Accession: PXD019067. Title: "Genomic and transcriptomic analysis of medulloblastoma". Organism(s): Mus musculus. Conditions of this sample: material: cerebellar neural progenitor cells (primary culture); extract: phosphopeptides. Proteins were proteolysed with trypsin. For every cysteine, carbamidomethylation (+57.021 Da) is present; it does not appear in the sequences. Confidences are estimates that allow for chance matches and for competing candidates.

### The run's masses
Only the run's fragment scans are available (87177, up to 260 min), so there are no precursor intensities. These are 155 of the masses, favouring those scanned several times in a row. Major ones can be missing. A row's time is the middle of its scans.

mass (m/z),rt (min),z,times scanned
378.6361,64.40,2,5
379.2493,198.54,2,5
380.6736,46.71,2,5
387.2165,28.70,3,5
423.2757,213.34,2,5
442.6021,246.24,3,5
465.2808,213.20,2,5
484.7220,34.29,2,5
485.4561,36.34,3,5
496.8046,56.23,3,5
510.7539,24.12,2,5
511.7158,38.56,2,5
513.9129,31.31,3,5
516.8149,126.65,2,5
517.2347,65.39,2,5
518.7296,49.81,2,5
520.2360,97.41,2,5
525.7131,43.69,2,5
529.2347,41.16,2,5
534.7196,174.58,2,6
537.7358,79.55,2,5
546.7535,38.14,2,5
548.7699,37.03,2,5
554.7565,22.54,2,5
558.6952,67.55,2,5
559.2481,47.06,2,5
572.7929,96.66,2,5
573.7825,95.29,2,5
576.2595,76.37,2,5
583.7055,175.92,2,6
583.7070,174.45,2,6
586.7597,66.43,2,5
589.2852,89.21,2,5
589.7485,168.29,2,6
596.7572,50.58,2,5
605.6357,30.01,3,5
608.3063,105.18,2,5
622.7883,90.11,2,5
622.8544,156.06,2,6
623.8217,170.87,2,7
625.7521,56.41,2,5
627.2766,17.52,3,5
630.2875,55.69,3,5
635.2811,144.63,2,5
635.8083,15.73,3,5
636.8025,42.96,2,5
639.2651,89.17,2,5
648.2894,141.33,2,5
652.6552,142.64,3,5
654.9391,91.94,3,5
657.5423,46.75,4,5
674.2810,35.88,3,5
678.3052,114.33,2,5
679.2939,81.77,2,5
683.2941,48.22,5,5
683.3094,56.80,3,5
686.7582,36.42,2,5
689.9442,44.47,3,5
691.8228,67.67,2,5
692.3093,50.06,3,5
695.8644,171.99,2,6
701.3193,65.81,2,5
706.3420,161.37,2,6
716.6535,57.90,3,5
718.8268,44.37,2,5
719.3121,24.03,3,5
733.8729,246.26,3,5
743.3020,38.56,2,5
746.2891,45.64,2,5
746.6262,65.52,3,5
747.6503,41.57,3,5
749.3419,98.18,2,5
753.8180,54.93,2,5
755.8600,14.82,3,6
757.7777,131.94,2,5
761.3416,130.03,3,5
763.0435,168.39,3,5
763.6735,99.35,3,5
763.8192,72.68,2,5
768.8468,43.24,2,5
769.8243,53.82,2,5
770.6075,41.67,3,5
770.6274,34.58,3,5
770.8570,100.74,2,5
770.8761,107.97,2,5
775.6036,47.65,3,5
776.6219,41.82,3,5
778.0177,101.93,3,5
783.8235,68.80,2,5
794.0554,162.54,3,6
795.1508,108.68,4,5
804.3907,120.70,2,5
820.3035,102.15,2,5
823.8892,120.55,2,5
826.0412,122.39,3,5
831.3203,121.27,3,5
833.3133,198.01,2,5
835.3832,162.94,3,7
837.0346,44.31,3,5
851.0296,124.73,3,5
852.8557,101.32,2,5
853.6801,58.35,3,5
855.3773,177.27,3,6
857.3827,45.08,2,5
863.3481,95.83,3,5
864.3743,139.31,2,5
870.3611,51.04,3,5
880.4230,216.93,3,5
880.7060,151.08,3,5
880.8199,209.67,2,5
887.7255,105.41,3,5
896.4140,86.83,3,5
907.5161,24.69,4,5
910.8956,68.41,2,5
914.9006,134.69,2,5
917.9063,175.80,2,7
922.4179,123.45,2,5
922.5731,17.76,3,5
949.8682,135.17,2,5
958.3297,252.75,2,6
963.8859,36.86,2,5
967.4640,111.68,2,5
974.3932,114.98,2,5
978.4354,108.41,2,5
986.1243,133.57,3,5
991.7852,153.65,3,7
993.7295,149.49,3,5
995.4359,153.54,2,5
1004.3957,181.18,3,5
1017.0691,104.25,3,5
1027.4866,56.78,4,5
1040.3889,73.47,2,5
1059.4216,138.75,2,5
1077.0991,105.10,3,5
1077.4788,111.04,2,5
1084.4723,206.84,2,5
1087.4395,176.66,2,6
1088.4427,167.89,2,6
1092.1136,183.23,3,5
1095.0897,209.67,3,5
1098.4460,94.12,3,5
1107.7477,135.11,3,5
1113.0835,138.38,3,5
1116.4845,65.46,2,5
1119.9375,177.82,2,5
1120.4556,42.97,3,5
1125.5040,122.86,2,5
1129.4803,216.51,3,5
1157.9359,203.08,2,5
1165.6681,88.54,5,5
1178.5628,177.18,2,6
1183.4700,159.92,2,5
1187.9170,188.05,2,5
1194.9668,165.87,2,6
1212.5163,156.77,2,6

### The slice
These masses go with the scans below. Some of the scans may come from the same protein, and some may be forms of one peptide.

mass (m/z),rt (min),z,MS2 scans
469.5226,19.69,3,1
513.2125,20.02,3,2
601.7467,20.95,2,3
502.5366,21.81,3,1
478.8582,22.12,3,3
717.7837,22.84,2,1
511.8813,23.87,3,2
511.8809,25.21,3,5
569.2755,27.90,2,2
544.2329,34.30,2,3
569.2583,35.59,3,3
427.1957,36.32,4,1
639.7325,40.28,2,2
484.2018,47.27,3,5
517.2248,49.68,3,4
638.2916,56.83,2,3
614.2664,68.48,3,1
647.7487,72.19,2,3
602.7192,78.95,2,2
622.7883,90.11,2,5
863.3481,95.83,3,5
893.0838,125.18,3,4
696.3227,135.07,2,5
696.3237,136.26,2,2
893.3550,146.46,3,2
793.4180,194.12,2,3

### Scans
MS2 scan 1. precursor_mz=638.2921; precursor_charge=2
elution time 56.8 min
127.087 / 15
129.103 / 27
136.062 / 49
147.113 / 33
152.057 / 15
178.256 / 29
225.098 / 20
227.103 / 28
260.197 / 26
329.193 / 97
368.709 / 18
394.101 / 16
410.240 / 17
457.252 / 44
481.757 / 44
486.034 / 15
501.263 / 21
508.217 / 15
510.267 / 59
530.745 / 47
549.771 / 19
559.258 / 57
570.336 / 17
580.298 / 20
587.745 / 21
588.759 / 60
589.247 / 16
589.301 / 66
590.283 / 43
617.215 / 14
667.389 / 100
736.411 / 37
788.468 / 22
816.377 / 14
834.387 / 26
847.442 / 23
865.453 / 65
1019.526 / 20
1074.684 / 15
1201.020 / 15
Peptide matches:
* ASGPES[Phospho]PLQGPR [0.99]
Source protein: Histone-lysine N-methyltransferase 2B (Kmt2b, O08550)
Peak annotations: 227.103 [PE internal], 329.193 [y3+], 368.709 [y7-H3PO4++], 394.101 [PES[Phospho] internal], 457.252 [y4+], 481.757 [y9-H3PO4++], 510.267 [y10-H3PO4++], 530.745 [y9++], 559.258 [y10++], 570.336 [y5+], 589.301 [precursor-H3PO4++], 667.389 [y6+], 736.411 [y7-H3PO4+], 816.377 [y7-H2O+], 834.387 [y7+], 865.453 [y8-H3PO4+], 1019.526 [y10-H3PO4+]

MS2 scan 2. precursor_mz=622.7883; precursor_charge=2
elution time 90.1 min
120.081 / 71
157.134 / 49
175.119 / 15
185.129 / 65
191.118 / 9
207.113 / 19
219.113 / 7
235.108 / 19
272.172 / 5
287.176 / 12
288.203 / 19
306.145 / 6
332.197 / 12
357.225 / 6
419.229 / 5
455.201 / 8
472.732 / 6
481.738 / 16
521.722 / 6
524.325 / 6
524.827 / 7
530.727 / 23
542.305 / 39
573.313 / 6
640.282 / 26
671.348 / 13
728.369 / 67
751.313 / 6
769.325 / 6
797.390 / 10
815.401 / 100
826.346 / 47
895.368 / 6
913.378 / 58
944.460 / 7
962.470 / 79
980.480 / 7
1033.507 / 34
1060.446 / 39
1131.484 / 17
Peptide matches:
* IAFSGEGQS[Phospho]LR [0.99]
Source protein: Ubiquitin recognition factor in ER-associated degradation protein 1 (Ufd1, P70362)
Peak annotations: 120.081 [imm. F], 157.134 [a2+], 175.119 [y1+], 185.129 [b2+], 191.118 [AF-CO internal], 207.113 [FS-CO internal], 219.113 [AF internal], 235.108 [FS internal], 288.203 [y2+], 306.145 [AFS internal], 332.197 [b3+], 357.225 [y3-H3PO4+], 419.229 [b4+], 455.201 [y3+], 481.738 [y9-H3PO4++], 521.722 [y9-H2O++], 530.727 [y9++], 542.305 [y5-H3PO4+], 640.282 [y5+], 671.348 [y6-H3PO4+], 728.369 [y7-H3PO4+], 751.313 [y6-H2O+], 769.325 [y6+], 815.401 [y8-H3PO4+], 826.346 [y7+], 895.368 [y8-H2O+], 913.378 [y8+], 962.470 [y9-H3PO4+], 1033.507 [y10-H3PO4+], 1060.446 [y9+], 1131.484 [y10+]

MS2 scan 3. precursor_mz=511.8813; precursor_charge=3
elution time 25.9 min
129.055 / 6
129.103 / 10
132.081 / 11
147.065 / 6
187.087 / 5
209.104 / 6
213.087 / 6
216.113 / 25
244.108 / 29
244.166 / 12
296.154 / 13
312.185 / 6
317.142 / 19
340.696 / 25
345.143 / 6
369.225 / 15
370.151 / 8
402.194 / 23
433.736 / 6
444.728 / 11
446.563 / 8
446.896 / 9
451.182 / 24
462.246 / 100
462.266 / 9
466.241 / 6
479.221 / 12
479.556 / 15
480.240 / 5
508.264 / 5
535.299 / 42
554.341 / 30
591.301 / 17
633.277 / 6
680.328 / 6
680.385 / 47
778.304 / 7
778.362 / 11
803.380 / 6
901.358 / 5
Peptide matches:
* VRHDT[Phospho]PDPS[Phospho]PPR [0.90]
Source protein: BUD13 homolog (Bud13, Q8R149)
Peak annotations: 296.154 [b5-H3PO4++], 317.142 [y5++], 345.143 [b5++], 369.225 [y3+], 402.194 [b7-H3PO4++], 451.182 [b7++], 479.221 [precursor-H3PO4+++], 479.556 [precursor-H3PO4+++ isotope], 508.264 [b4+], 535.299 [y5-H3PO4+], 591.301 [b5-H3PO4+], 633.277 [y5+], 803.380 [b7-H3PO4+], 901.358 [b7+]

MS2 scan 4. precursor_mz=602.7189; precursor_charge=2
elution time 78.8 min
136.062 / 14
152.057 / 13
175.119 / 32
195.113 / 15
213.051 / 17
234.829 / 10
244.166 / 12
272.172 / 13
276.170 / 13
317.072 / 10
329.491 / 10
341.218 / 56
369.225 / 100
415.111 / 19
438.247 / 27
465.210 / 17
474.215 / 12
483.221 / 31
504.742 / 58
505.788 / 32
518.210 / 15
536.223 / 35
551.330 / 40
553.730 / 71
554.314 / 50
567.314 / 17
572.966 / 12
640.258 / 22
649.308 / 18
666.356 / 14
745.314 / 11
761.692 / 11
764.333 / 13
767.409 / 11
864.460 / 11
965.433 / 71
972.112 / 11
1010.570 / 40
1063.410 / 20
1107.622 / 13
Peptide matches:
* AS[Phospho]DSDLS[Phospho]PPR [0.85]
* ASDS[Phospho]DLS[Phospho]PPR [0.15]
These differ only in where the modification sits.
Source protein: BUD13 homolog (Bud13, Q8R149)
Peak annotations (first sequence): 175.119 [y1+], 272.172 [y2+], 276.170 [y5-H3PO4++], 369.225 [y3+], 438.247 [y4-H3PO4+], 518.210 [y4-H2O+], 536.223 [y4+], 551.330 [y5-H3PO4+], 553.730 [precursor-H3PO4++], 649.308 [y5+], 666.356 [y6-H3PO4+], 764.333 [y6+]

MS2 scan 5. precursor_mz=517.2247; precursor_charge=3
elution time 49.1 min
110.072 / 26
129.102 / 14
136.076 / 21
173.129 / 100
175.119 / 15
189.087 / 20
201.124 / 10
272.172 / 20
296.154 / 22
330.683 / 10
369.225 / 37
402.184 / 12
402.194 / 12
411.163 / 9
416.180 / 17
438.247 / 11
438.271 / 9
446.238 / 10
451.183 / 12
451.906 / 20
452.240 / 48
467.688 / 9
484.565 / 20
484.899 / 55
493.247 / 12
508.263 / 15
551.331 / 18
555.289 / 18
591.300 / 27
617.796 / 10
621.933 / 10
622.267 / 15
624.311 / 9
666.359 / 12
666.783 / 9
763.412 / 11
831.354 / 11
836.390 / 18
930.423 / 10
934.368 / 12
Peptide matches:
* VRHDT[Phospho]PDLS[Phospho]PPR [0.99]
Source protein: BUD13 homolog (Bud13, Q8R149)
Peak annotations: 110.072 [imm. H], 175.119 [y1+], 272.172 [y2+], 296.154 [b5-H3PO4++], 369.225 [y3+], 402.194 [b7-H3PO4++], 438.247 [y4-H3PO4+], 451.183 [b7++], 484.565 [precursor-H3PO4+++], 508.263 [b4+], 551.331 [y5-H3PO4+], 591.300 [b5-H3PO4+], 666.359 [y6-H3PO4+], 763.412 [y7-H3PO4+]

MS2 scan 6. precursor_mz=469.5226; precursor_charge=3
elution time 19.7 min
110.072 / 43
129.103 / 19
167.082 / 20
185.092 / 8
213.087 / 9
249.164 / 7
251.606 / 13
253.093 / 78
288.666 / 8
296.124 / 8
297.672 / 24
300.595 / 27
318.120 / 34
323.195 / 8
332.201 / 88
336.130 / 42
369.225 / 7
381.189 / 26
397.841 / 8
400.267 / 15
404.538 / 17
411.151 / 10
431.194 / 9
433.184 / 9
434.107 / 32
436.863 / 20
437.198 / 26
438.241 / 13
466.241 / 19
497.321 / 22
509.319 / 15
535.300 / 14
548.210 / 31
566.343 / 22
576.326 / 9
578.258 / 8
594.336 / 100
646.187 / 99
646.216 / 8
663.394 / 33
Peptide matches:
* HDT[Phospho]PDPS[Phospho]PPRK [0.99]
Source protein: BUD13 homolog (Bud13, Q8R149)
Peak annotations: 110.072 [imm. H], 129.103 [y1-H2O+], 185.092 [PD-CO internal], 213.087 [PD internal], 249.164 [y4++], 253.093 [b2+], 332.201 [y6-H3PO4++], 336.130 [b3-H3PO4+], 381.189 [y6++], 400.267 [y3+], 433.184 [b4-H3PO4+], 434.107 [b3+], 436.863 [precursor-H3PO4+++], 437.198 [precursor-H3PO4+++ isotope], 438.241 [y8-H3PO4++], 497.321 [y4+], 548.210 [b5-H3PO4+], 566.343 [y5-H3PO4+], 646.187 [b5+], 663.394 [y6-H3PO4+]

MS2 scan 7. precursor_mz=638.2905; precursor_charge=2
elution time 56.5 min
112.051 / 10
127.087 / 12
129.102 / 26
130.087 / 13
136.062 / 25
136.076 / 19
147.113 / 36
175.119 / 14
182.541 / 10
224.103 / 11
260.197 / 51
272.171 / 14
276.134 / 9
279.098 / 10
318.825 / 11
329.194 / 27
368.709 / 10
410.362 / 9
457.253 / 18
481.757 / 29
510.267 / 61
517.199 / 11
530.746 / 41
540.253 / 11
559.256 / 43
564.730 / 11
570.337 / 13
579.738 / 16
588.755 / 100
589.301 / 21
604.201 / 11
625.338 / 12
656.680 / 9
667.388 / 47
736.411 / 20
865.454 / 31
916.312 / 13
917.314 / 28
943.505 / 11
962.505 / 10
The same precursor as scan 1 and at about the same time. The peaks in common include that scan's y3+, y4+, y5+, y6+, y9++ and y10++.
Peptide matches:
* ASGPES[Phospho]PLQGPR [0.99]
Source protein: Histone-lysine N-methyltransferase 2B (Kmt2b, O08550)
Peak annotations: 175.119 [y1+], 272.171 [y2+], 329.194 [y3+], 368.709 [y7-H3PO4++], 457.253 [y4+], 481.757 [y9-H3PO4++], 510.267 [y10-H3PO4++], 530.746 [y9++], 559.256 [y10++], 570.337 [y5+], 589.301 [precursor-H3PO4++], 667.388 [y6+], 736.411 [y7-H3PO4+], 865.454 [y8-H3PO4+], 962.505 [y9-H3PO4+]

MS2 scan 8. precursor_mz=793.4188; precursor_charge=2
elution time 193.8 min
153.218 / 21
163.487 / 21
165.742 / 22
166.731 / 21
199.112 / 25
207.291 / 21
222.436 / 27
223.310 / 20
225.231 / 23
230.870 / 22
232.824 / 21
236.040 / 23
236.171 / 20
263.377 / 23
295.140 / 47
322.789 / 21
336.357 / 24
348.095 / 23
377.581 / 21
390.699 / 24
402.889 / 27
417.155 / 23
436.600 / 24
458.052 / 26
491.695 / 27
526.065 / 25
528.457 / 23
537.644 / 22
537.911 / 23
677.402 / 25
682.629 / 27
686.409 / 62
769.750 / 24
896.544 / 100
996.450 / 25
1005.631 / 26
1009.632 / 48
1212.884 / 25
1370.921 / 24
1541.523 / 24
Peptide matches:
* S[Phospho]PSPQLPLPIESIK [0.35]
* SPS[Phospho]PQLPLPIESIK [0.20]
These differ only in where the modification sits.
Source protein: Lethal(3)malignant brain tumor-like protein 2 (L3mbtl2, P59178), if the peptide is right
Peak annotations (first sequence): 686.409 [y6+], 896.544 [y8+], 1009.632 [y9+]

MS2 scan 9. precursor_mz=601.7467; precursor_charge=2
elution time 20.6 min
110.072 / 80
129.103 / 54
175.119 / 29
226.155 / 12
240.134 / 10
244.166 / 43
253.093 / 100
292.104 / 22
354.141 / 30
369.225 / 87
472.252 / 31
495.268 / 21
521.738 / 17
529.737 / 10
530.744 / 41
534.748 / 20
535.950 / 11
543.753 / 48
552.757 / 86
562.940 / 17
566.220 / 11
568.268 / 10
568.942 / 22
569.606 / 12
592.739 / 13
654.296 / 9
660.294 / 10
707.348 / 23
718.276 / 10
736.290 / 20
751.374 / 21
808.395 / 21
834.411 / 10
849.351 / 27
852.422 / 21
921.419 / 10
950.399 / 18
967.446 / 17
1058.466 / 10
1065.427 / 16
Peptide matches:
* HDTPDTS[Phospho]PPR [0.90]
* HDTPDT[Phospho]SPPR [0.10]
These differ only in where the modification sits.
Source protein: BUD13 homolog (Bud13, Q8R149)
Peak annotations (first sequence): 110.072 [imm. H], 175.119 [y1+], 253.093 [b2+], 354.141 [b3+], 369.225 [y3+], 552.757 [precursor-H3PO4++], 566.220 [b5+], 592.739 [precursor-H2O++], 736.290 [b7-H3PO4+], 751.374 [y7-H3PO4+], 849.351 [y7+], 852.422 [y8-H3PO4+], 950.399 [y8+], 967.446 [y9-H3PO4+], 1065.427 [y9+]

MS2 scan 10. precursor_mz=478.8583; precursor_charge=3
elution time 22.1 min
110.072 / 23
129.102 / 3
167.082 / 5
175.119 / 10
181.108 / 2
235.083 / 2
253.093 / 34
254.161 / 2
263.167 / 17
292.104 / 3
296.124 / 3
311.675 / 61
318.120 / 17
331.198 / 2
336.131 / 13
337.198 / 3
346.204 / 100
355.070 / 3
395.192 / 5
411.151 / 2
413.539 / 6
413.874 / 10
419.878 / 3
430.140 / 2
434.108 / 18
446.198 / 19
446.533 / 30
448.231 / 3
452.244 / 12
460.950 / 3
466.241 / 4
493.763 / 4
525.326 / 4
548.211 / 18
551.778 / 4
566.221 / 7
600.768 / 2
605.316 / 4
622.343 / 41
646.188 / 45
Peptide matches:
* HDT[Phospho]PDPS[Phospho]PPRR [0.99]
Source protein: BUD13 homolog (Bud13, Q8R149)
Peak annotations: 110.072 [imm. H], 175.119 [y1+], 235.083 [b2-H2O+], 253.093 [b2+], 254.161 [PR internal], 263.167 [y4++], 336.131 [b3-H3PO4+], 346.204 [y6-H3PO4++], 395.192 [y6++], 434.108 [b3+], 446.198 [precursor-H3PO4+++], 446.533 [precursor-H3PO4+++ isotope], 452.244 [y8-H3PO4++], 525.326 [y4+], 548.211 [b5-H3PO4+], 646.188 [b5+]

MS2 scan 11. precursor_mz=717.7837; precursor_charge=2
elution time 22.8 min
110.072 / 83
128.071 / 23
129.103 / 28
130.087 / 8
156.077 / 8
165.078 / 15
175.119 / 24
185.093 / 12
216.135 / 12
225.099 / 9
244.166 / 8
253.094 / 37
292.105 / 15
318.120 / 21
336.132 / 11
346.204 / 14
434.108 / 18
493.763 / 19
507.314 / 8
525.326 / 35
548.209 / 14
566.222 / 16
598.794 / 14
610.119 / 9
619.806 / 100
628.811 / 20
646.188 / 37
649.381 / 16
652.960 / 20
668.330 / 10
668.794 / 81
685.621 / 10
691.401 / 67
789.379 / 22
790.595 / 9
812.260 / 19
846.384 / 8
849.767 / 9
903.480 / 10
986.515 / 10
Same neutral mass as scan 10, at another charge. Recurring here: scan 10's b2+, b3+, b5+, y1+ and y4+.
Peptide matches:
* HDT[Phospho]PDPS[Phospho]PPRR [0.99]
Source protein: BUD13 homolog (Bud13, Q8R149)
Peak annotations: 110.072 [imm. H], 175.119 [y1+], 225.099 [a2+], 253.094 [b2+], 336.132 [b3-H3PO4+], 346.204 [y6-H3PO4++], 434.108 [b3+], 507.314 [y4-H2O+], 525.326 [y4+], 548.209 [b5-H3PO4+], 646.188 [b5+], 668.794 [precursor-H3PO4++], 691.401 [y6-H3PO4+], 789.379 [y6+], 812.260 [b7-H3PO4+], 903.480 [y8-H3PO4+]

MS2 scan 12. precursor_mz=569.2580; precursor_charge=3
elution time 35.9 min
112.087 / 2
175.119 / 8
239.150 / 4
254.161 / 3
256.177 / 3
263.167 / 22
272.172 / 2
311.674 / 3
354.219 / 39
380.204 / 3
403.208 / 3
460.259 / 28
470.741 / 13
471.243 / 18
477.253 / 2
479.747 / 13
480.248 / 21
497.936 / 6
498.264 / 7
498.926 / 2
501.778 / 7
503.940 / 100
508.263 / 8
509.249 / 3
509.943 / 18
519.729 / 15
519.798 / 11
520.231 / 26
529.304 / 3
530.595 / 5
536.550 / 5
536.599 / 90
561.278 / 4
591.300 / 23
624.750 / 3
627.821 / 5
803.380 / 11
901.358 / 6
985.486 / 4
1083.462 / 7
Peptide matches:
* VRHDT[Phospho]PDLS[Phospho]PPRR [0.98]
Source protein: BUD13 homolog (Bud13, Q8R149)
Peak annotations: 112.087 [imm. R-NH3], 175.119 [y1+], 239.150 [b2-NH3+], 254.161 [PR internal], 256.177 [b2+], 263.167 [y4++], 354.219 [y6-H3PO4++], 403.208 [y6++], 460.259 [y8-H3PO4++], 508.263 [b4+], 509.249 [y8++], 536.599 [precursor-H3PO4+++], 591.300 [b5-H3PO4+], 803.380 [b7-H3PO4+], 901.358 [b7+], 1083.462 [b9-H3PO4+]

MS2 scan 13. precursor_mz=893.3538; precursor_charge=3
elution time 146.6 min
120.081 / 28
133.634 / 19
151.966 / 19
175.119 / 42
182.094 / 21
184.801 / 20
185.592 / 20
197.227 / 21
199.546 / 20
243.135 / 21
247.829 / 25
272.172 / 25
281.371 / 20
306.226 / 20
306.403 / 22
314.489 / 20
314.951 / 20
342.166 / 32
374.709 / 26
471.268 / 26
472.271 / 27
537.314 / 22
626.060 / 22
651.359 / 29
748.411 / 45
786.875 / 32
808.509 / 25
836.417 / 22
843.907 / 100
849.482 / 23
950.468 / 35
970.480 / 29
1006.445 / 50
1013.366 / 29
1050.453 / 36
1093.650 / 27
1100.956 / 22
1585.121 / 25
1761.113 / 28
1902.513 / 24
Peptide matches:
* QRPS[Phospho]YDVFEDS[Phospho]DDSEPGGPPAPR [0.15]
* QRPS[Phospho]Y[Phospho]DVFEDSDDSEPGGPPAPR [0.10]
* QRPSY[Phospho]DVFEDS[Phospho]DDSEPGGPPAPR [0.10]
* QRPS[Phospho]YDVFEDSDDS[Phospho]EPGGPPAPR [0.10]
These differ only in where the modification sits.
Source protein: Histone-lysine N-methyltransferase 2B (Kmt2b, O08550), if the peptide is right
Peak annotations (first sequence): 120.081 [imm. F], 175.119 [y1+], 272.172 [y2+], 374.709 [y8++], 537.314 [y5+], 651.359 [y7+], 748.411 [y8+]

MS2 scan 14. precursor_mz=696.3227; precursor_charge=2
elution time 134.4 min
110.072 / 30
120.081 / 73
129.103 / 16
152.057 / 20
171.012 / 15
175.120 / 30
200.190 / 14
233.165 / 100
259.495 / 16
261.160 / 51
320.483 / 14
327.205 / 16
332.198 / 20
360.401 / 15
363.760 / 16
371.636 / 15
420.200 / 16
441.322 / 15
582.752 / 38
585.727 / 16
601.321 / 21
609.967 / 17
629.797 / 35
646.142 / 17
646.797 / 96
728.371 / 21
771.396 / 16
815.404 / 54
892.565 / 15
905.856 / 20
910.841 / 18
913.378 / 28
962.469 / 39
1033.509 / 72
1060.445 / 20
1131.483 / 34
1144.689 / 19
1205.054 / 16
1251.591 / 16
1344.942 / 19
Relative to scan 2, this peptide measures about 147.07 Da heavier. The peaks in common include that scan's y1+, y8+, y9+ and y10+. Moved by the same mass: that scan's b2+ to 332.198 (b3+ here).
Peptide matches:
* FIAFSGEGQS[Phospho]LR [0.85]
Source protein: Ubiquitin recognition factor in ER-associated degradation protein 1 (Ufd1, P70362)
Peak annotations: 120.081 [imm. F], 175.120 [y1+], 233.165 [a2+], 261.160 [b2+], 332.198 [b3+], 728.371 [y7-H3PO4+], 815.404 [y8-H3PO4+], 913.378 [y8+], 962.469 [y9-H3PO4+], 1033.509 [y10-H3PO4+], 1060.445 [y9+], 1131.483 [y10+]

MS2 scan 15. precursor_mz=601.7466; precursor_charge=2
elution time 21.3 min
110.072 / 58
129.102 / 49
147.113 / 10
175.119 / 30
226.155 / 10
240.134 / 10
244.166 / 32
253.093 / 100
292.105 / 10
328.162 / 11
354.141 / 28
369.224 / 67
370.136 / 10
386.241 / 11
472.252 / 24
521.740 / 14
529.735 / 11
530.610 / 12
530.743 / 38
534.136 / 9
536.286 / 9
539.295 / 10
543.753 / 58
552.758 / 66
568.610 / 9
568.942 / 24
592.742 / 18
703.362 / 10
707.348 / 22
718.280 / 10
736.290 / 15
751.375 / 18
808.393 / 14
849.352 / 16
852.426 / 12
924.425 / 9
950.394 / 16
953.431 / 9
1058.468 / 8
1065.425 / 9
Same precursor as scan 9. Recurring here: scan 9's b2+, b3+, y1+, y3+, y7+, y8+ and y9+.
Peptide matches:
* HDTPDTS[Phospho]PPR [0.90]
* HDTPDT[Phospho]SPPR [0.10]
These differ only in where the modification sits.
Source protein: BUD13 homolog (Bud13, Q8R149)
Peak annotations (first sequence): 110.072 [imm. H], 175.119 [y1+], 253.093 [b2+], 354.141 [b3+], 369.224 [y3+], 539.295 [y5-H3PO4+], 552.758 [precursor-H3PO4++], 592.742 [precursor-H2O++], 736.290 [b7-H3PO4+], 751.375 [y7-H3PO4+], 849.352 [y7+], 852.426 [y8-H3PO4+], 950.394 [y8+], 1065.425 [y9+]

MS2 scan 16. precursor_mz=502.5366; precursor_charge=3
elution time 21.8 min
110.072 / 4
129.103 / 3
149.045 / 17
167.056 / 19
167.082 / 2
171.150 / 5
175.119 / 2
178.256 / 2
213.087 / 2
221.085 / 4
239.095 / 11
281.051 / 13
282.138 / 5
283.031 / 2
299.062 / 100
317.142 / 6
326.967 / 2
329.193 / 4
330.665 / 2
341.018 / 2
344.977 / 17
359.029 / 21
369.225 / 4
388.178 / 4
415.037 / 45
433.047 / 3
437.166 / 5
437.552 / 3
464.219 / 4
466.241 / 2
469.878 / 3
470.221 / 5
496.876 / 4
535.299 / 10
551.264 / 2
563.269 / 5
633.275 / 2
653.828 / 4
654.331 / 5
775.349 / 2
Peptide matches:
* ARHDT[Phospho]PDPS[Phospho]PPR [0.90]
Source protein: BUD13 homolog (Bud13, Q8R149)
Peak annotations: 110.072 [imm. H], 175.119 [y1+], 282.138 [b5-H3PO4++], 317.142 [y5++], 330.665 [b6-H3PO4++], 369.225 [y3+], 388.178 [b7-H3PO4++], 437.166 [b7++], 469.878 [precursor-H3PO4+++], 535.299 [y5-H3PO4+], 563.269 [b5-H3PO4+], 633.275 [y5+], 775.349 [b7-H3PO4+]

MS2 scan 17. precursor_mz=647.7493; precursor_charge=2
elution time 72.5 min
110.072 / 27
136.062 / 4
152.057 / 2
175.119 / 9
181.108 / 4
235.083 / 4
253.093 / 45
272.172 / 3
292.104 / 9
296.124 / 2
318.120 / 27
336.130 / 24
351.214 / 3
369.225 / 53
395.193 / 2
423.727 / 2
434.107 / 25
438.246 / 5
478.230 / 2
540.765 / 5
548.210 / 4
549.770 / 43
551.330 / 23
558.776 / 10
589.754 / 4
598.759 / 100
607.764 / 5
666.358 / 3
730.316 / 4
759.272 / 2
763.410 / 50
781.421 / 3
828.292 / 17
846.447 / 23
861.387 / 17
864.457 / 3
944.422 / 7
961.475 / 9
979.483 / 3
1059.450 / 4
Against scan 5, this peptide measures about 255.17 Da lighter. Recurring here: that scan's y1+, y2+ and y3+. Shifted by that mass: scan 5's b4+ to 253.093 (b2+ here).
Peptide matches:
* HDT[Phospho]PDLS[Phospho]PPR [0.99]
Source protein: BUD13 homolog (Bud13, Q8R149)
Peak annotations: 110.072 [imm. H], 175.119 [y1+], 235.083 [b2-H2O+], 253.093 [b2+], 272.172 [y2+], 336.130 [b3-H3PO4+], 351.214 [y3-H2O+], 369.225 [y3+], 434.107 [b3+], 438.246 [y4-H3PO4+], 548.210 [b5-H3PO4+], 551.330 [y5-H3PO4+], 598.759 [precursor-H3PO4++], 666.358 [y6-H3PO4+], 759.272 [b6+], 763.410 [y7-H3PO4+], 828.292 [b7-H3PO4+], 861.387 [y7+], 944.422 [y8-H3PO4+], 1059.450 [y9-H3PO4+]

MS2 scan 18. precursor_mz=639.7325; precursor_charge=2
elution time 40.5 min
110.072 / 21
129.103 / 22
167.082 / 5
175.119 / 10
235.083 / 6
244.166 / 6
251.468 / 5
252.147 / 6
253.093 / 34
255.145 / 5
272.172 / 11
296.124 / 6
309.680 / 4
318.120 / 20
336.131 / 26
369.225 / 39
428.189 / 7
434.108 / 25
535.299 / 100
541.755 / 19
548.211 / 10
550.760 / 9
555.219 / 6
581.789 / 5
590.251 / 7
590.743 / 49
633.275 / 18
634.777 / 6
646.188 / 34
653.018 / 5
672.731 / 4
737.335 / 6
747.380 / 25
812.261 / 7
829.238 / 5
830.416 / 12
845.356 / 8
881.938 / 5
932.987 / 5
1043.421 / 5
Against scan 6, the neutral mass is about 128.10 Da lighter. Shared peaks include scan 6's b2+, b3+ and b5+. Moved by the same mass: that scan's y3+ to 272.172 (y2+ here), y4+ to 369.225 (y3+ here).
Peptide matches:
* HDT[Phospho]PDPS[Phospho]PPR [0.99]
Source protein: BUD13 homolog (Bud13, Q8R149)
Peak annotations: 110.072 [imm. H], 175.119 [y1+], 235.083 [b2-H2O+], 253.093 [b2+], 255.145 [y2-NH3+], 272.172 [y2+], 336.131 [b3-H3PO4+], 369.225 [y3+], 434.108 [b3+], 535.299 [y5-H3PO4+], 548.211 [b5-H3PO4+], 590.743 [precursor-H3PO4++], 633.275 [y5+], 646.188 [b5+], 747.380 [y7-H3PO4+], 812.261 [b7-H3PO4+], 845.356 [y7+], 1043.421 [y9-H3PO4+]

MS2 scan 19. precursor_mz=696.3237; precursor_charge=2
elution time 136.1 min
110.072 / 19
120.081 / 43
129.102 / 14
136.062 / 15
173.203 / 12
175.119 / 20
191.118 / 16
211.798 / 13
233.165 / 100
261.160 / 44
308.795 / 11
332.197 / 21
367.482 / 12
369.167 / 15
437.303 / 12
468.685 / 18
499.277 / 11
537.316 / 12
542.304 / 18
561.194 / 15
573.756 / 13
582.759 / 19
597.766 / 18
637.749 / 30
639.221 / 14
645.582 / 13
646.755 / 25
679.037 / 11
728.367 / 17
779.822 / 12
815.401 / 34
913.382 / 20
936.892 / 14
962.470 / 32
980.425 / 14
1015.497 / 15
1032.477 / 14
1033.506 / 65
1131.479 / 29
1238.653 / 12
The same precursor as scan 14, but 2 min later. Recurring here: scan 14's b2+, b3+, y1+, y8+ and y10+.
Peptide matches:
* FIAFSGEGQS[Phospho]LR [0.98]
Source protein: Ubiquitin recognition factor in ER-associated degradation protein 1 (Ufd1, P70362)
Peak annotations: 120.081 [imm. F], 175.119 [y1+], 233.165 [a2+], 261.160 [b2+], 332.197 [b3+], 542.304 [y5-H3PO4+], 728.367 [y7-H3PO4+], 815.401 [y8-H3PO4+], 913.382 [y8+], 962.470 [y9-H3PO4+], 1033.506 [y10-H3PO4+], 1131.479 [y10+]

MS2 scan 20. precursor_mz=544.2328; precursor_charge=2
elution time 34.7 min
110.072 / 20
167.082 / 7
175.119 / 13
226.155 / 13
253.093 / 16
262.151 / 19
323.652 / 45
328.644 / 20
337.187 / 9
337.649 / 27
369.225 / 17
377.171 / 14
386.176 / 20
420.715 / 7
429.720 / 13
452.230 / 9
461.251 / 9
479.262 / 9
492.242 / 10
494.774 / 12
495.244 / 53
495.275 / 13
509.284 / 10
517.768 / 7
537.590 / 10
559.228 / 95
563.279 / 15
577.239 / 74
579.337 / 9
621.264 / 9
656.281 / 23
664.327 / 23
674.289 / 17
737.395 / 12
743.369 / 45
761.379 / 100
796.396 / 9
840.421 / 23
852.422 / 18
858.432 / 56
Peptide matches:
* HDLDAS[Phospho]PPR [0.99]
Source protein: BUD13 homolog (Bud13, Q8R149)
Peak annotations: 110.072 [imm. H], 175.119 [y1+], 253.093 [b2+], 369.225 [y3+], 495.244 [precursor-H3PO4++], 509.284 [y5-H3PO4+], 621.264 [b6-H3PO4+], 737.395 [y7-H3PO4+], 852.422 [y8-H3PO4+]

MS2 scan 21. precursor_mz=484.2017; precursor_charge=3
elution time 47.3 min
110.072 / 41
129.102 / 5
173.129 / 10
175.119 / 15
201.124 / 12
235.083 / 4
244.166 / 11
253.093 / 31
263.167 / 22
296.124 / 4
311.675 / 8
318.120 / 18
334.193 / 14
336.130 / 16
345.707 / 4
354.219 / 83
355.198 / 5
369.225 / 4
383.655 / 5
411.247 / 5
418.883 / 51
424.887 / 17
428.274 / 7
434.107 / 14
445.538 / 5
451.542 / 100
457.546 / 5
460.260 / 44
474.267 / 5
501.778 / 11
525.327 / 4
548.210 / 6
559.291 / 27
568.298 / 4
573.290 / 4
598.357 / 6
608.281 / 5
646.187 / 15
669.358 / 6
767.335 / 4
Against scan 17, this peptide measures about 156.10 Da heavier. Recurring here: scan 17's b2+, b3+ and y1+. Shifted by that mass: scan 17's y2+ to 428.274 (y3+ here), y3+ to 525.327 (y4+ here).
Peptide matches:
* HDT[Phospho]PDLS[Phospho]PPRR [0.99]
Source protein: BUD13 homolog (Bud13, Q8R149)
Peak annotations: 110.072 [imm. H], 175.119 [y1+], 235.083 [b2-H2O+], 253.093 [b2+], 263.167 [y4++], 336.130 [b3-H3PO4+], 354.219 [y6-H3PO4++], 411.247 [y3-NH3+], 428.274 [y3+], 434.107 [b3+], 451.542 [precursor-H3PO4+++], 460.260 [y8-H3PO4++], 525.327 [y4+], 548.210 [b5-H3PO4+], 608.281 [y10-H3PO4++], 646.187 [b5+]

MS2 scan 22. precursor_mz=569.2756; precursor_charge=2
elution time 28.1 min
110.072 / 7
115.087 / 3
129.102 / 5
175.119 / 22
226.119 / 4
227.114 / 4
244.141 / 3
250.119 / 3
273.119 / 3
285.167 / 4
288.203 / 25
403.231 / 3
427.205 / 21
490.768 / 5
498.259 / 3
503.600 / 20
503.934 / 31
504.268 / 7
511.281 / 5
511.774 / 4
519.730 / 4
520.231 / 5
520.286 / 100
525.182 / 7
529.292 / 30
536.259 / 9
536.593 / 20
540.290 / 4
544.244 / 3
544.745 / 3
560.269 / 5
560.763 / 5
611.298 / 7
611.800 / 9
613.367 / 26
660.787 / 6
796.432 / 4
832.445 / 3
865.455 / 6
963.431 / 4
Peptide matches:
* SRNS[Phospho]PLLDR [0.99]
Source protein: Serine/threonine-protein kinase MARK2 (Mark2, Q05512)
Peak annotations: 175.119 [y1+], 227.114 [b2-NH3+], 244.141 [b2+], 273.119 [y2-NH3+], 403.231 [y3+], 427.205 [b4-H3PO4+], 520.286 [precursor-H3PO4++], 525.182 [b4+], 560.269 [precursor-H2O++], 560.763 [precursor-NH3++], 613.367 [y5+], 796.432 [y7-H3PO4+], 865.455 [b8-H3PO4+], 963.431 [b8+]

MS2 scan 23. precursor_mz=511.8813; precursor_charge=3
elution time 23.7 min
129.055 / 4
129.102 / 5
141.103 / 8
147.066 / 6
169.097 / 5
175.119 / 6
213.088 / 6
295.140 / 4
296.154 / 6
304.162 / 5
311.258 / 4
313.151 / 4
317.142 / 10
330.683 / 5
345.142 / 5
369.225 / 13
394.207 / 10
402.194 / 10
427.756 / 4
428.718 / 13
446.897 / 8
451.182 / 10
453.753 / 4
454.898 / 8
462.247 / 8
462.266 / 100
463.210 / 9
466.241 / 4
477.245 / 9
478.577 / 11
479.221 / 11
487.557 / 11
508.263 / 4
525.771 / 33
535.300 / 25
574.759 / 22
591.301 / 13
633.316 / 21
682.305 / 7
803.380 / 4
The same precursor as scan 3, but 2 min earlier. The peaks in common include that scan's b4+, b5++, b7++, y3+ and y5++.
Peptide matches:
* VRHDT[Phospho]PDPS[Phospho]PPR [0.90]
Source protein: BUD13 homolog (Bud13, Q8R149)
Peak annotations: 175.119 [y1+], 296.154 [b5-H3PO4++], 317.142 [y5++], 345.142 [b5++], 369.225 [y3+], 402.194 [b7-H3PO4++], 451.182 [b7++], 479.221 [precursor-H3PO4+++], 508.263 [b4+], 535.300 [y5-H3PO4+], 591.301 [b5-H3PO4+], 803.380 [b7-H3PO4+]

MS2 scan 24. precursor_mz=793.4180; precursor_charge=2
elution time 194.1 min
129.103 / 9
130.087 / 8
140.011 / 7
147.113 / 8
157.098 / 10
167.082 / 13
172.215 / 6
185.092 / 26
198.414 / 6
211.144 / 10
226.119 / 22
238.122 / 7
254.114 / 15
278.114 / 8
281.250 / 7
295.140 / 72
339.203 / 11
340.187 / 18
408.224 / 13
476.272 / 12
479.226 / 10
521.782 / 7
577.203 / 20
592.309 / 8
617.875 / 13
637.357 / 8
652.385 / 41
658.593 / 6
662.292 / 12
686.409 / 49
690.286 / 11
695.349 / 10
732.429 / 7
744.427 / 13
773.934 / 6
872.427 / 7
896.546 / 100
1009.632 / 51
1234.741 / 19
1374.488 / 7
Peptide matches:
* SPS[Phospho]PQLPLPIESIK [0.98]
Source protein: Lethal(3)malignant brain tumor-like protein 2 (L3mbtl2, P59178)
Peak annotations: 129.103 [y1-H2O+], 130.087 [y1-NH3+], 147.113 [y1+], 157.098 [a2+], 167.082 [b2-H2O+], 185.092 [b2+], 211.144 [LP internal], 226.119 [PQ internal], 254.114 [b3-H3PO4+], 339.203 [PQL internal], 340.187 [PIE internal], 476.272 [y4+], 479.226 [b5-H3PO4+], 577.203 [b5+], 592.309 [b6-H3PO4+], 617.875 [y11++], 637.357 [PLPIES internal], 652.385 [y12-H3PO4++], 662.292 [a6+], 686.409 [y6+], 690.286 [b6+], 744.427 [precursor-H3PO4++], 896.546 [y8+], 1009.632 [y9+], 1234.741 [y11+]

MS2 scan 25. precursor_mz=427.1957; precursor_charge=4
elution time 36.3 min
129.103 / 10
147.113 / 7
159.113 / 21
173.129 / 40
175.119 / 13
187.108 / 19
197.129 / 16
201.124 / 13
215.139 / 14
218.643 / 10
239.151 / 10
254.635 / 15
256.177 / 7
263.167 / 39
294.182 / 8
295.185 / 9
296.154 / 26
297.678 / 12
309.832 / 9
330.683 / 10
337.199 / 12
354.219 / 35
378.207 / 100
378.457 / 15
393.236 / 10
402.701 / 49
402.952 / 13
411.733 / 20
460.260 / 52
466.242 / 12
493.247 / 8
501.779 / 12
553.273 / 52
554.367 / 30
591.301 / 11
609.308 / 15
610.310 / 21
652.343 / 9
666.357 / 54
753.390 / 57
Same neutral mass as scan 12, at another charge and at about the same time. Shared peaks include that scan's b2+, y1+ and y4++.
Peptide matches:
* VRHDT[Phospho]PDLS[Phospho]PPRR [0.99]
Source protein: BUD13 homolog (Bud13, Q8R149)
Peak annotations: 175.119 [y1+], 239.151 [b2-NH3+], 254.635 [b4++], 256.177 [b2+], 263.167 [y4++], 296.154 [b5-H3PO4++], 297.678 [y5-H3PO4++], 354.219 [y6-H3PO4++], 393.236 [b3+], 402.701 [precursor-H3PO4++++], 402.952 [precursor-H3PO4++++ isotope], 411.733 [y7-H3PO4++], 460.260 [y8-H3PO4++], 591.301 [b5-H3PO4+]

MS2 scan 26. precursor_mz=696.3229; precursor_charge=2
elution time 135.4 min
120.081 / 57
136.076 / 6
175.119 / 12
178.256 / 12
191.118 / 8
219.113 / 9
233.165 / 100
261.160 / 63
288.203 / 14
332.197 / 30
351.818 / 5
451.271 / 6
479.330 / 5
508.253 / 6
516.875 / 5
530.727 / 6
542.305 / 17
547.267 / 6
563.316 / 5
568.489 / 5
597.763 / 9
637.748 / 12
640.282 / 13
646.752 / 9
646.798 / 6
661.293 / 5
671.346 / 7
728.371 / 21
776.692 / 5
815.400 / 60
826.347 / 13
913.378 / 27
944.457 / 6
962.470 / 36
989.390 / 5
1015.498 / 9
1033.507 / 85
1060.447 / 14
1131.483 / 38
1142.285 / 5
The same precursor as scan 14. Shared peaks include that scan's b2+, b3+, y1+, y8+, y9+ and y10+.
Peptide matches:
* FIAFSGEGQS[Phospho]LR [0.99]
Source protein: Ubiquitin recognition factor in ER-associated degradation protein 1 (Ufd1, P70362)
Peak annotations: 120.081 [imm. F], 175.119 [y1+], 191.118 [AF-CO internal], 219.113 [AF internal], 233.165 [a2+], 261.160 [b2+], 288.203 [y2+], 332.197 [b3+], 530.727 [y9++], 542.305 [y5-H3PO4+], 640.282 [y5+], 671.346 [y6-H3PO4+], 728.371 [y7-H3PO4+], 815.400 [y8-H3PO4+], 826.347 [y7+], 913.378 [y8+], 962.470 [y9-H3PO4+], 1033.507 [y10-H3PO4+], 1060.447 [y9+], 1131.483 [y10+]

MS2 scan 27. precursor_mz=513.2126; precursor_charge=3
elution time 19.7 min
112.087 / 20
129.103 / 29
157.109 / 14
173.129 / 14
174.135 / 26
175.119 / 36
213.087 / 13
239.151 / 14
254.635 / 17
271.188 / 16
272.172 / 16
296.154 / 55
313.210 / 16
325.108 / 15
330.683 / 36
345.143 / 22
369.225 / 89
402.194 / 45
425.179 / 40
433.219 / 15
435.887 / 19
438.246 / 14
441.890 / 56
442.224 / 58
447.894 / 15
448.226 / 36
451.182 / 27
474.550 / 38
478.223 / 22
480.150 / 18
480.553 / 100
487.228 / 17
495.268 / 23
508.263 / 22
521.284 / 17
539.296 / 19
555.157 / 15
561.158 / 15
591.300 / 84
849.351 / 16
Against scan 9, the neutral mass is about 335.14 Da heavier. The peaks in common include scan 9's y1+, y3+ and y7+.
Peptide matches:
* VRHDT[Phospho]PDTS[Phospho]PPR [0.95]
Source protein: BUD13 homolog (Bud13, Q8R149)
Peak annotations: 112.087 [imm. R-NH3], 157.109 [y1-H2O+], 175.119 [y1+], 213.087 [PD internal], 239.151 [b2-NH3+], 254.635 [b4++], 272.172 [y2+], 296.154 [b5-H3PO4++], 345.143 [b5++], 369.225 [y3+], 402.194 [b7-H3PO4++], 425.179 [y7++], 438.246 [y4-H3PO4+], 451.182 [b7++], 480.553 [precursor-H3PO4+++], 508.263 [b4+], 539.296 [y5-H3PO4+], 591.300 [b5-H3PO4+], 849.351 [y7+]

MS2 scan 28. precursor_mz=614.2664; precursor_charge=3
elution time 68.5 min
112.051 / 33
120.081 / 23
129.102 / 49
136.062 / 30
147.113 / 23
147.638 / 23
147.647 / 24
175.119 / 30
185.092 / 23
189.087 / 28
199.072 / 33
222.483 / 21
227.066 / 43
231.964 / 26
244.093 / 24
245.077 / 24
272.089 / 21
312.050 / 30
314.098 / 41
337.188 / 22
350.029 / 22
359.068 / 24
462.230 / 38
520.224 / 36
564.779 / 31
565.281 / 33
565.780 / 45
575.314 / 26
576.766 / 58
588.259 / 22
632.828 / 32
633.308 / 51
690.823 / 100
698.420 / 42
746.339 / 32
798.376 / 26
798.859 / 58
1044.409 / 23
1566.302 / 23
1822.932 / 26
Peptide matches:
* EDSEDLLCRPQSS[Phospho]PK [0.70]
* EDSEDLLCRPQS[Phospho]SPK [0.20]
These differ only in where the modification sits.
Source protein: Ligand dependent nuclear receptor corepressor (Lcor, A0A571BF12)
Peak annotations (first sequence): 129.102 [y1-H2O+], 147.113 [y1+], 227.066 [b2-H2O+], 245.077 [b2+], 314.098 [b3-H2O+], 520.224 [y8++], 576.766 [y9++], 633.308 [y10++], 690.823 [y11++], 746.339 [y12-H2O++], 798.859 [y13++]

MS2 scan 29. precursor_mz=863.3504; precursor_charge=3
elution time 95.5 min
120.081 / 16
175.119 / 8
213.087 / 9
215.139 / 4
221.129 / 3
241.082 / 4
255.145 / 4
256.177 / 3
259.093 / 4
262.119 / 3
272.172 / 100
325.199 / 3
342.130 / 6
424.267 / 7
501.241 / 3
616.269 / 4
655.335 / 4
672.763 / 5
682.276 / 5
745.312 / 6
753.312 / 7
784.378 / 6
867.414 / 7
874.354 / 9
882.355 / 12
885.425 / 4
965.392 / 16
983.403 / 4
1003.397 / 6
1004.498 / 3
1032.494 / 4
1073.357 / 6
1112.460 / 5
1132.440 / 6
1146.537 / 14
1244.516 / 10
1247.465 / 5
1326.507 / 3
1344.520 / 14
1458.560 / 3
Peptide matches:
* RVS[Phospho]VCAETFNPDEEEEDNDPR [0.99]
Source protein: cAMP-dependent protein kinase type II-alpha regulatory subunit (Prkar2a, P12367)
Peak annotations: 120.081 [b2-NH3++], 175.119 [y1+], 213.087 [PD internal], 241.082 [EE-H2O internal], 255.145 [y2-NH3+], 256.177 [b2+], 259.093 [EE internal], 262.119 [FN internal], 272.172 [y2+], 325.199 [b3-H3PO4+], 342.130 [PDE internal], 424.267 [b4-H3PO4+], 501.241 [y4+], 616.269 [y5+], 655.335 [b6-H3PO4+], 672.763 [y11++], 682.276 [b5+], 745.312 [y6+], 753.312 [b6+], 784.378 [b7-H3PO4+], 874.354 [y7+], 882.355 [b7+], 885.425 [b8-H3PO4+], 965.392 [b8-H2O+], 983.403 [b8+], 1003.397 [y8+], 1032.494 [b9-H3PO4+], 1112.460 [b9-H2O+], 1132.440 [y9+], 1146.537 [b10-H3PO4+], 1244.516 [b10+], 1247.465 [y10+], 1326.507 [y11-H2O+], 1344.520 [y11+], 1458.560 [y12+]

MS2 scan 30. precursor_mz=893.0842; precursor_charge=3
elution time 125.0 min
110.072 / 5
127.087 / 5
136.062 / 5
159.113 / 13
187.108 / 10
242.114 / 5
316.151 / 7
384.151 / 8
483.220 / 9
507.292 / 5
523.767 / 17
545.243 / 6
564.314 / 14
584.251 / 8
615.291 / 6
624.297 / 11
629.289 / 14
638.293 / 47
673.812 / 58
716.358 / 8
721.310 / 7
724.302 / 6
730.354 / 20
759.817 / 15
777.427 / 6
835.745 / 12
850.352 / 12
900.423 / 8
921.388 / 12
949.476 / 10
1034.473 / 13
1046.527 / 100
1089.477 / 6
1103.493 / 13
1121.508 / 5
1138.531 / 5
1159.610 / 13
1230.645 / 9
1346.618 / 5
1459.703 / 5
Peptide matches:
* AAWGGGYGAEGGAGLEALEEKVVYS[Phospho]R [0.45]
* AAWGGGYGAEGGAGLEALEEKVVY[Phospho]SR [0.10]
These differ only in where the modification sits.
Source protein: Coiled-coil domain containing 71 like (Ccdc71l, E9Q4T4), if the peptide is right
Peak annotations (first sequence): 545.243 [y8++], 1089.477 [y8+]

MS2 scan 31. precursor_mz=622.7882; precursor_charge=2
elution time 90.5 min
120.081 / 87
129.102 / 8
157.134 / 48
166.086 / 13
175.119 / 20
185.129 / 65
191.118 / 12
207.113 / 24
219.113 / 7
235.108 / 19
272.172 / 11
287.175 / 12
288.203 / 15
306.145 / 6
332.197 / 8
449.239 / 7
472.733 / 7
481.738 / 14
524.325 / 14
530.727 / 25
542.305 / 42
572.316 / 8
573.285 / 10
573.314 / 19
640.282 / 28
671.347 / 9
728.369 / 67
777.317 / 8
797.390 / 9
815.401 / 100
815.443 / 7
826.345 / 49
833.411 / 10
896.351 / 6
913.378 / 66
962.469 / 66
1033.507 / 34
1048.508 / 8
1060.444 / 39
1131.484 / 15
The same precursor as scan 2 and at about the same time. Shared peaks include scan 2's y1+, y2+, y5+, y7+, y8+, y9+, y9++ and y10+.
Peptide matches:
* IAFSGEGQS[Phospho]LR [0.99]
Source protein: Ubiquitin recognition factor in ER-associated degradation protein 1 (Ufd1, P70362)
Peak annotations: 120.081 [imm. F], 157.134 [a2+], 175.119 [y1+], 185.129 [b2+], 191.118 [AF-CO internal], 207.113 [FS-CO internal], 219.113 [AF internal], 235.108 [FS internal], 288.203 [y2+], 306.145 [AFS internal], 332.197 [b3+], 481.738 [y9-H3PO4++], 530.727 [y9++], 542.305 [y5-H3PO4+], 640.282 [y5+], 671.347 [y6-H3PO4+], 728.369 [y7-H3PO4+], 815.401 [y8-H3PO4+], 826.345 [y7+], 896.351 [y8-NH3+], 913.378 [y8+], 962.469 [y9-H3PO4+], 1033.507 [y10-H3PO4+], 1060.444 [y9+], 1131.484 [y10+]

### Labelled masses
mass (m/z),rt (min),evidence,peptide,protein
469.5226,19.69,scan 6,HDT[Phospho]PDPS[Phospho]PPRK,Bud13
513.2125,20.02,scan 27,VRHDT[Phospho]PDTS[Phospho]PPR,Bud13
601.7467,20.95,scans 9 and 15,HDTPDTS[Phospho]PPR (site uncertain),Bud13
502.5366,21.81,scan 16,ARHDT[Phospho]PDPS[Phospho]PPR,Bud13
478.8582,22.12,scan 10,HDT[Phospho]PDPS[Phospho]PPRR,Bud13
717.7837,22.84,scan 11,HDT[Phospho]PDPS[Phospho]PPRR,Bud13
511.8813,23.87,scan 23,VRHDT[Phospho]PDPS[Phospho]PPR,Bud13
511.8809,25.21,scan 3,VRHDT[Phospho]PDPS[Phospho]PPR,Bud13
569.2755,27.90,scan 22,SRNS[Phospho]PLLDR,Mark2
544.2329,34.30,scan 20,HDLDAS[Phospho]PPR,Bud13
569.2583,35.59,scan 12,VRHDT[Phospho]PDLS[Phospho]PPRR,Bud13
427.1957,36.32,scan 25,VRHDT[Phospho]PDLS[Phospho]PPRR,Bud13
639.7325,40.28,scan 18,HDT[Phospho]PDPS[Phospho]PPR,Bud13
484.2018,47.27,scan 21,HDT[Phospho]PDLS[Phospho]PPRR,Bud13
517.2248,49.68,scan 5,VRHDT[Phospho]PDLS[Phospho]PPR,Bud13
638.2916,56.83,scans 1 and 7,ASGPES[Phospho]PLQGPR,Kmt2b
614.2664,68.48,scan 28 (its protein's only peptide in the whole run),EDSEDLLCRPQSS[Phospho]PK (site uncertain),Lcor (rests on one peptide)
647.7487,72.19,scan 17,HDT[Phospho]PDLS[Phospho]PPR,Bud13
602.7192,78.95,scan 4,AS[Phospho]DSDLS[Phospho]PPR (site uncertain),Bud13
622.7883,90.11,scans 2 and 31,IAFSGEGQS[Phospho]LR,Ufd1
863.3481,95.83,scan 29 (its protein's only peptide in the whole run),RVS[Phospho]VCAETFNPDEEEEDNDPR,Prkar2a (rests on one peptide)
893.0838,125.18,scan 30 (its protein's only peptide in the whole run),AAWGGGYGAEGGAGLEALEEKVVYS[Phospho]R (only a guess),"Ccdc71l, if the peptide is right (rests on one peptide)"
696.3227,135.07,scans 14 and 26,FIAFSGEGQS[Phospho]LR,Ufd1
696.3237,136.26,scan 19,FIAFSGEGQS[Phospho]LR,Ufd1
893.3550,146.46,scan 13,QRPS[Phospho]YDVFEDS[Phospho]DDSEPGGPPAPR (only a guess),"Kmt2b, if the peptide is right"
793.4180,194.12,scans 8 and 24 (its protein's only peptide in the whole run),SPS[Phospho]PQLPLPIESIK,L3mbtl2 (rests on one peptide)

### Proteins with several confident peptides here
- Scans 2, 14, 19, 26 and 31: 2 peptides of Ubiquitin recognition factor in ER-associated degradation protein 1 (Ufd1, P70362). These scans cover residues 290-301 of its 307 residues.
- Scans 3, 4, 5, 6, 9, 10, 11, 12, 15, 16, 17, 18, 20, 21, 23, 25 and 27: 13 peptides of BUD13 homolog (Bud13, Q8R149). These scans cover residues 127-138, 140-152, 181-204, 218-229, 233-241 and 370-379 of its 637 residues.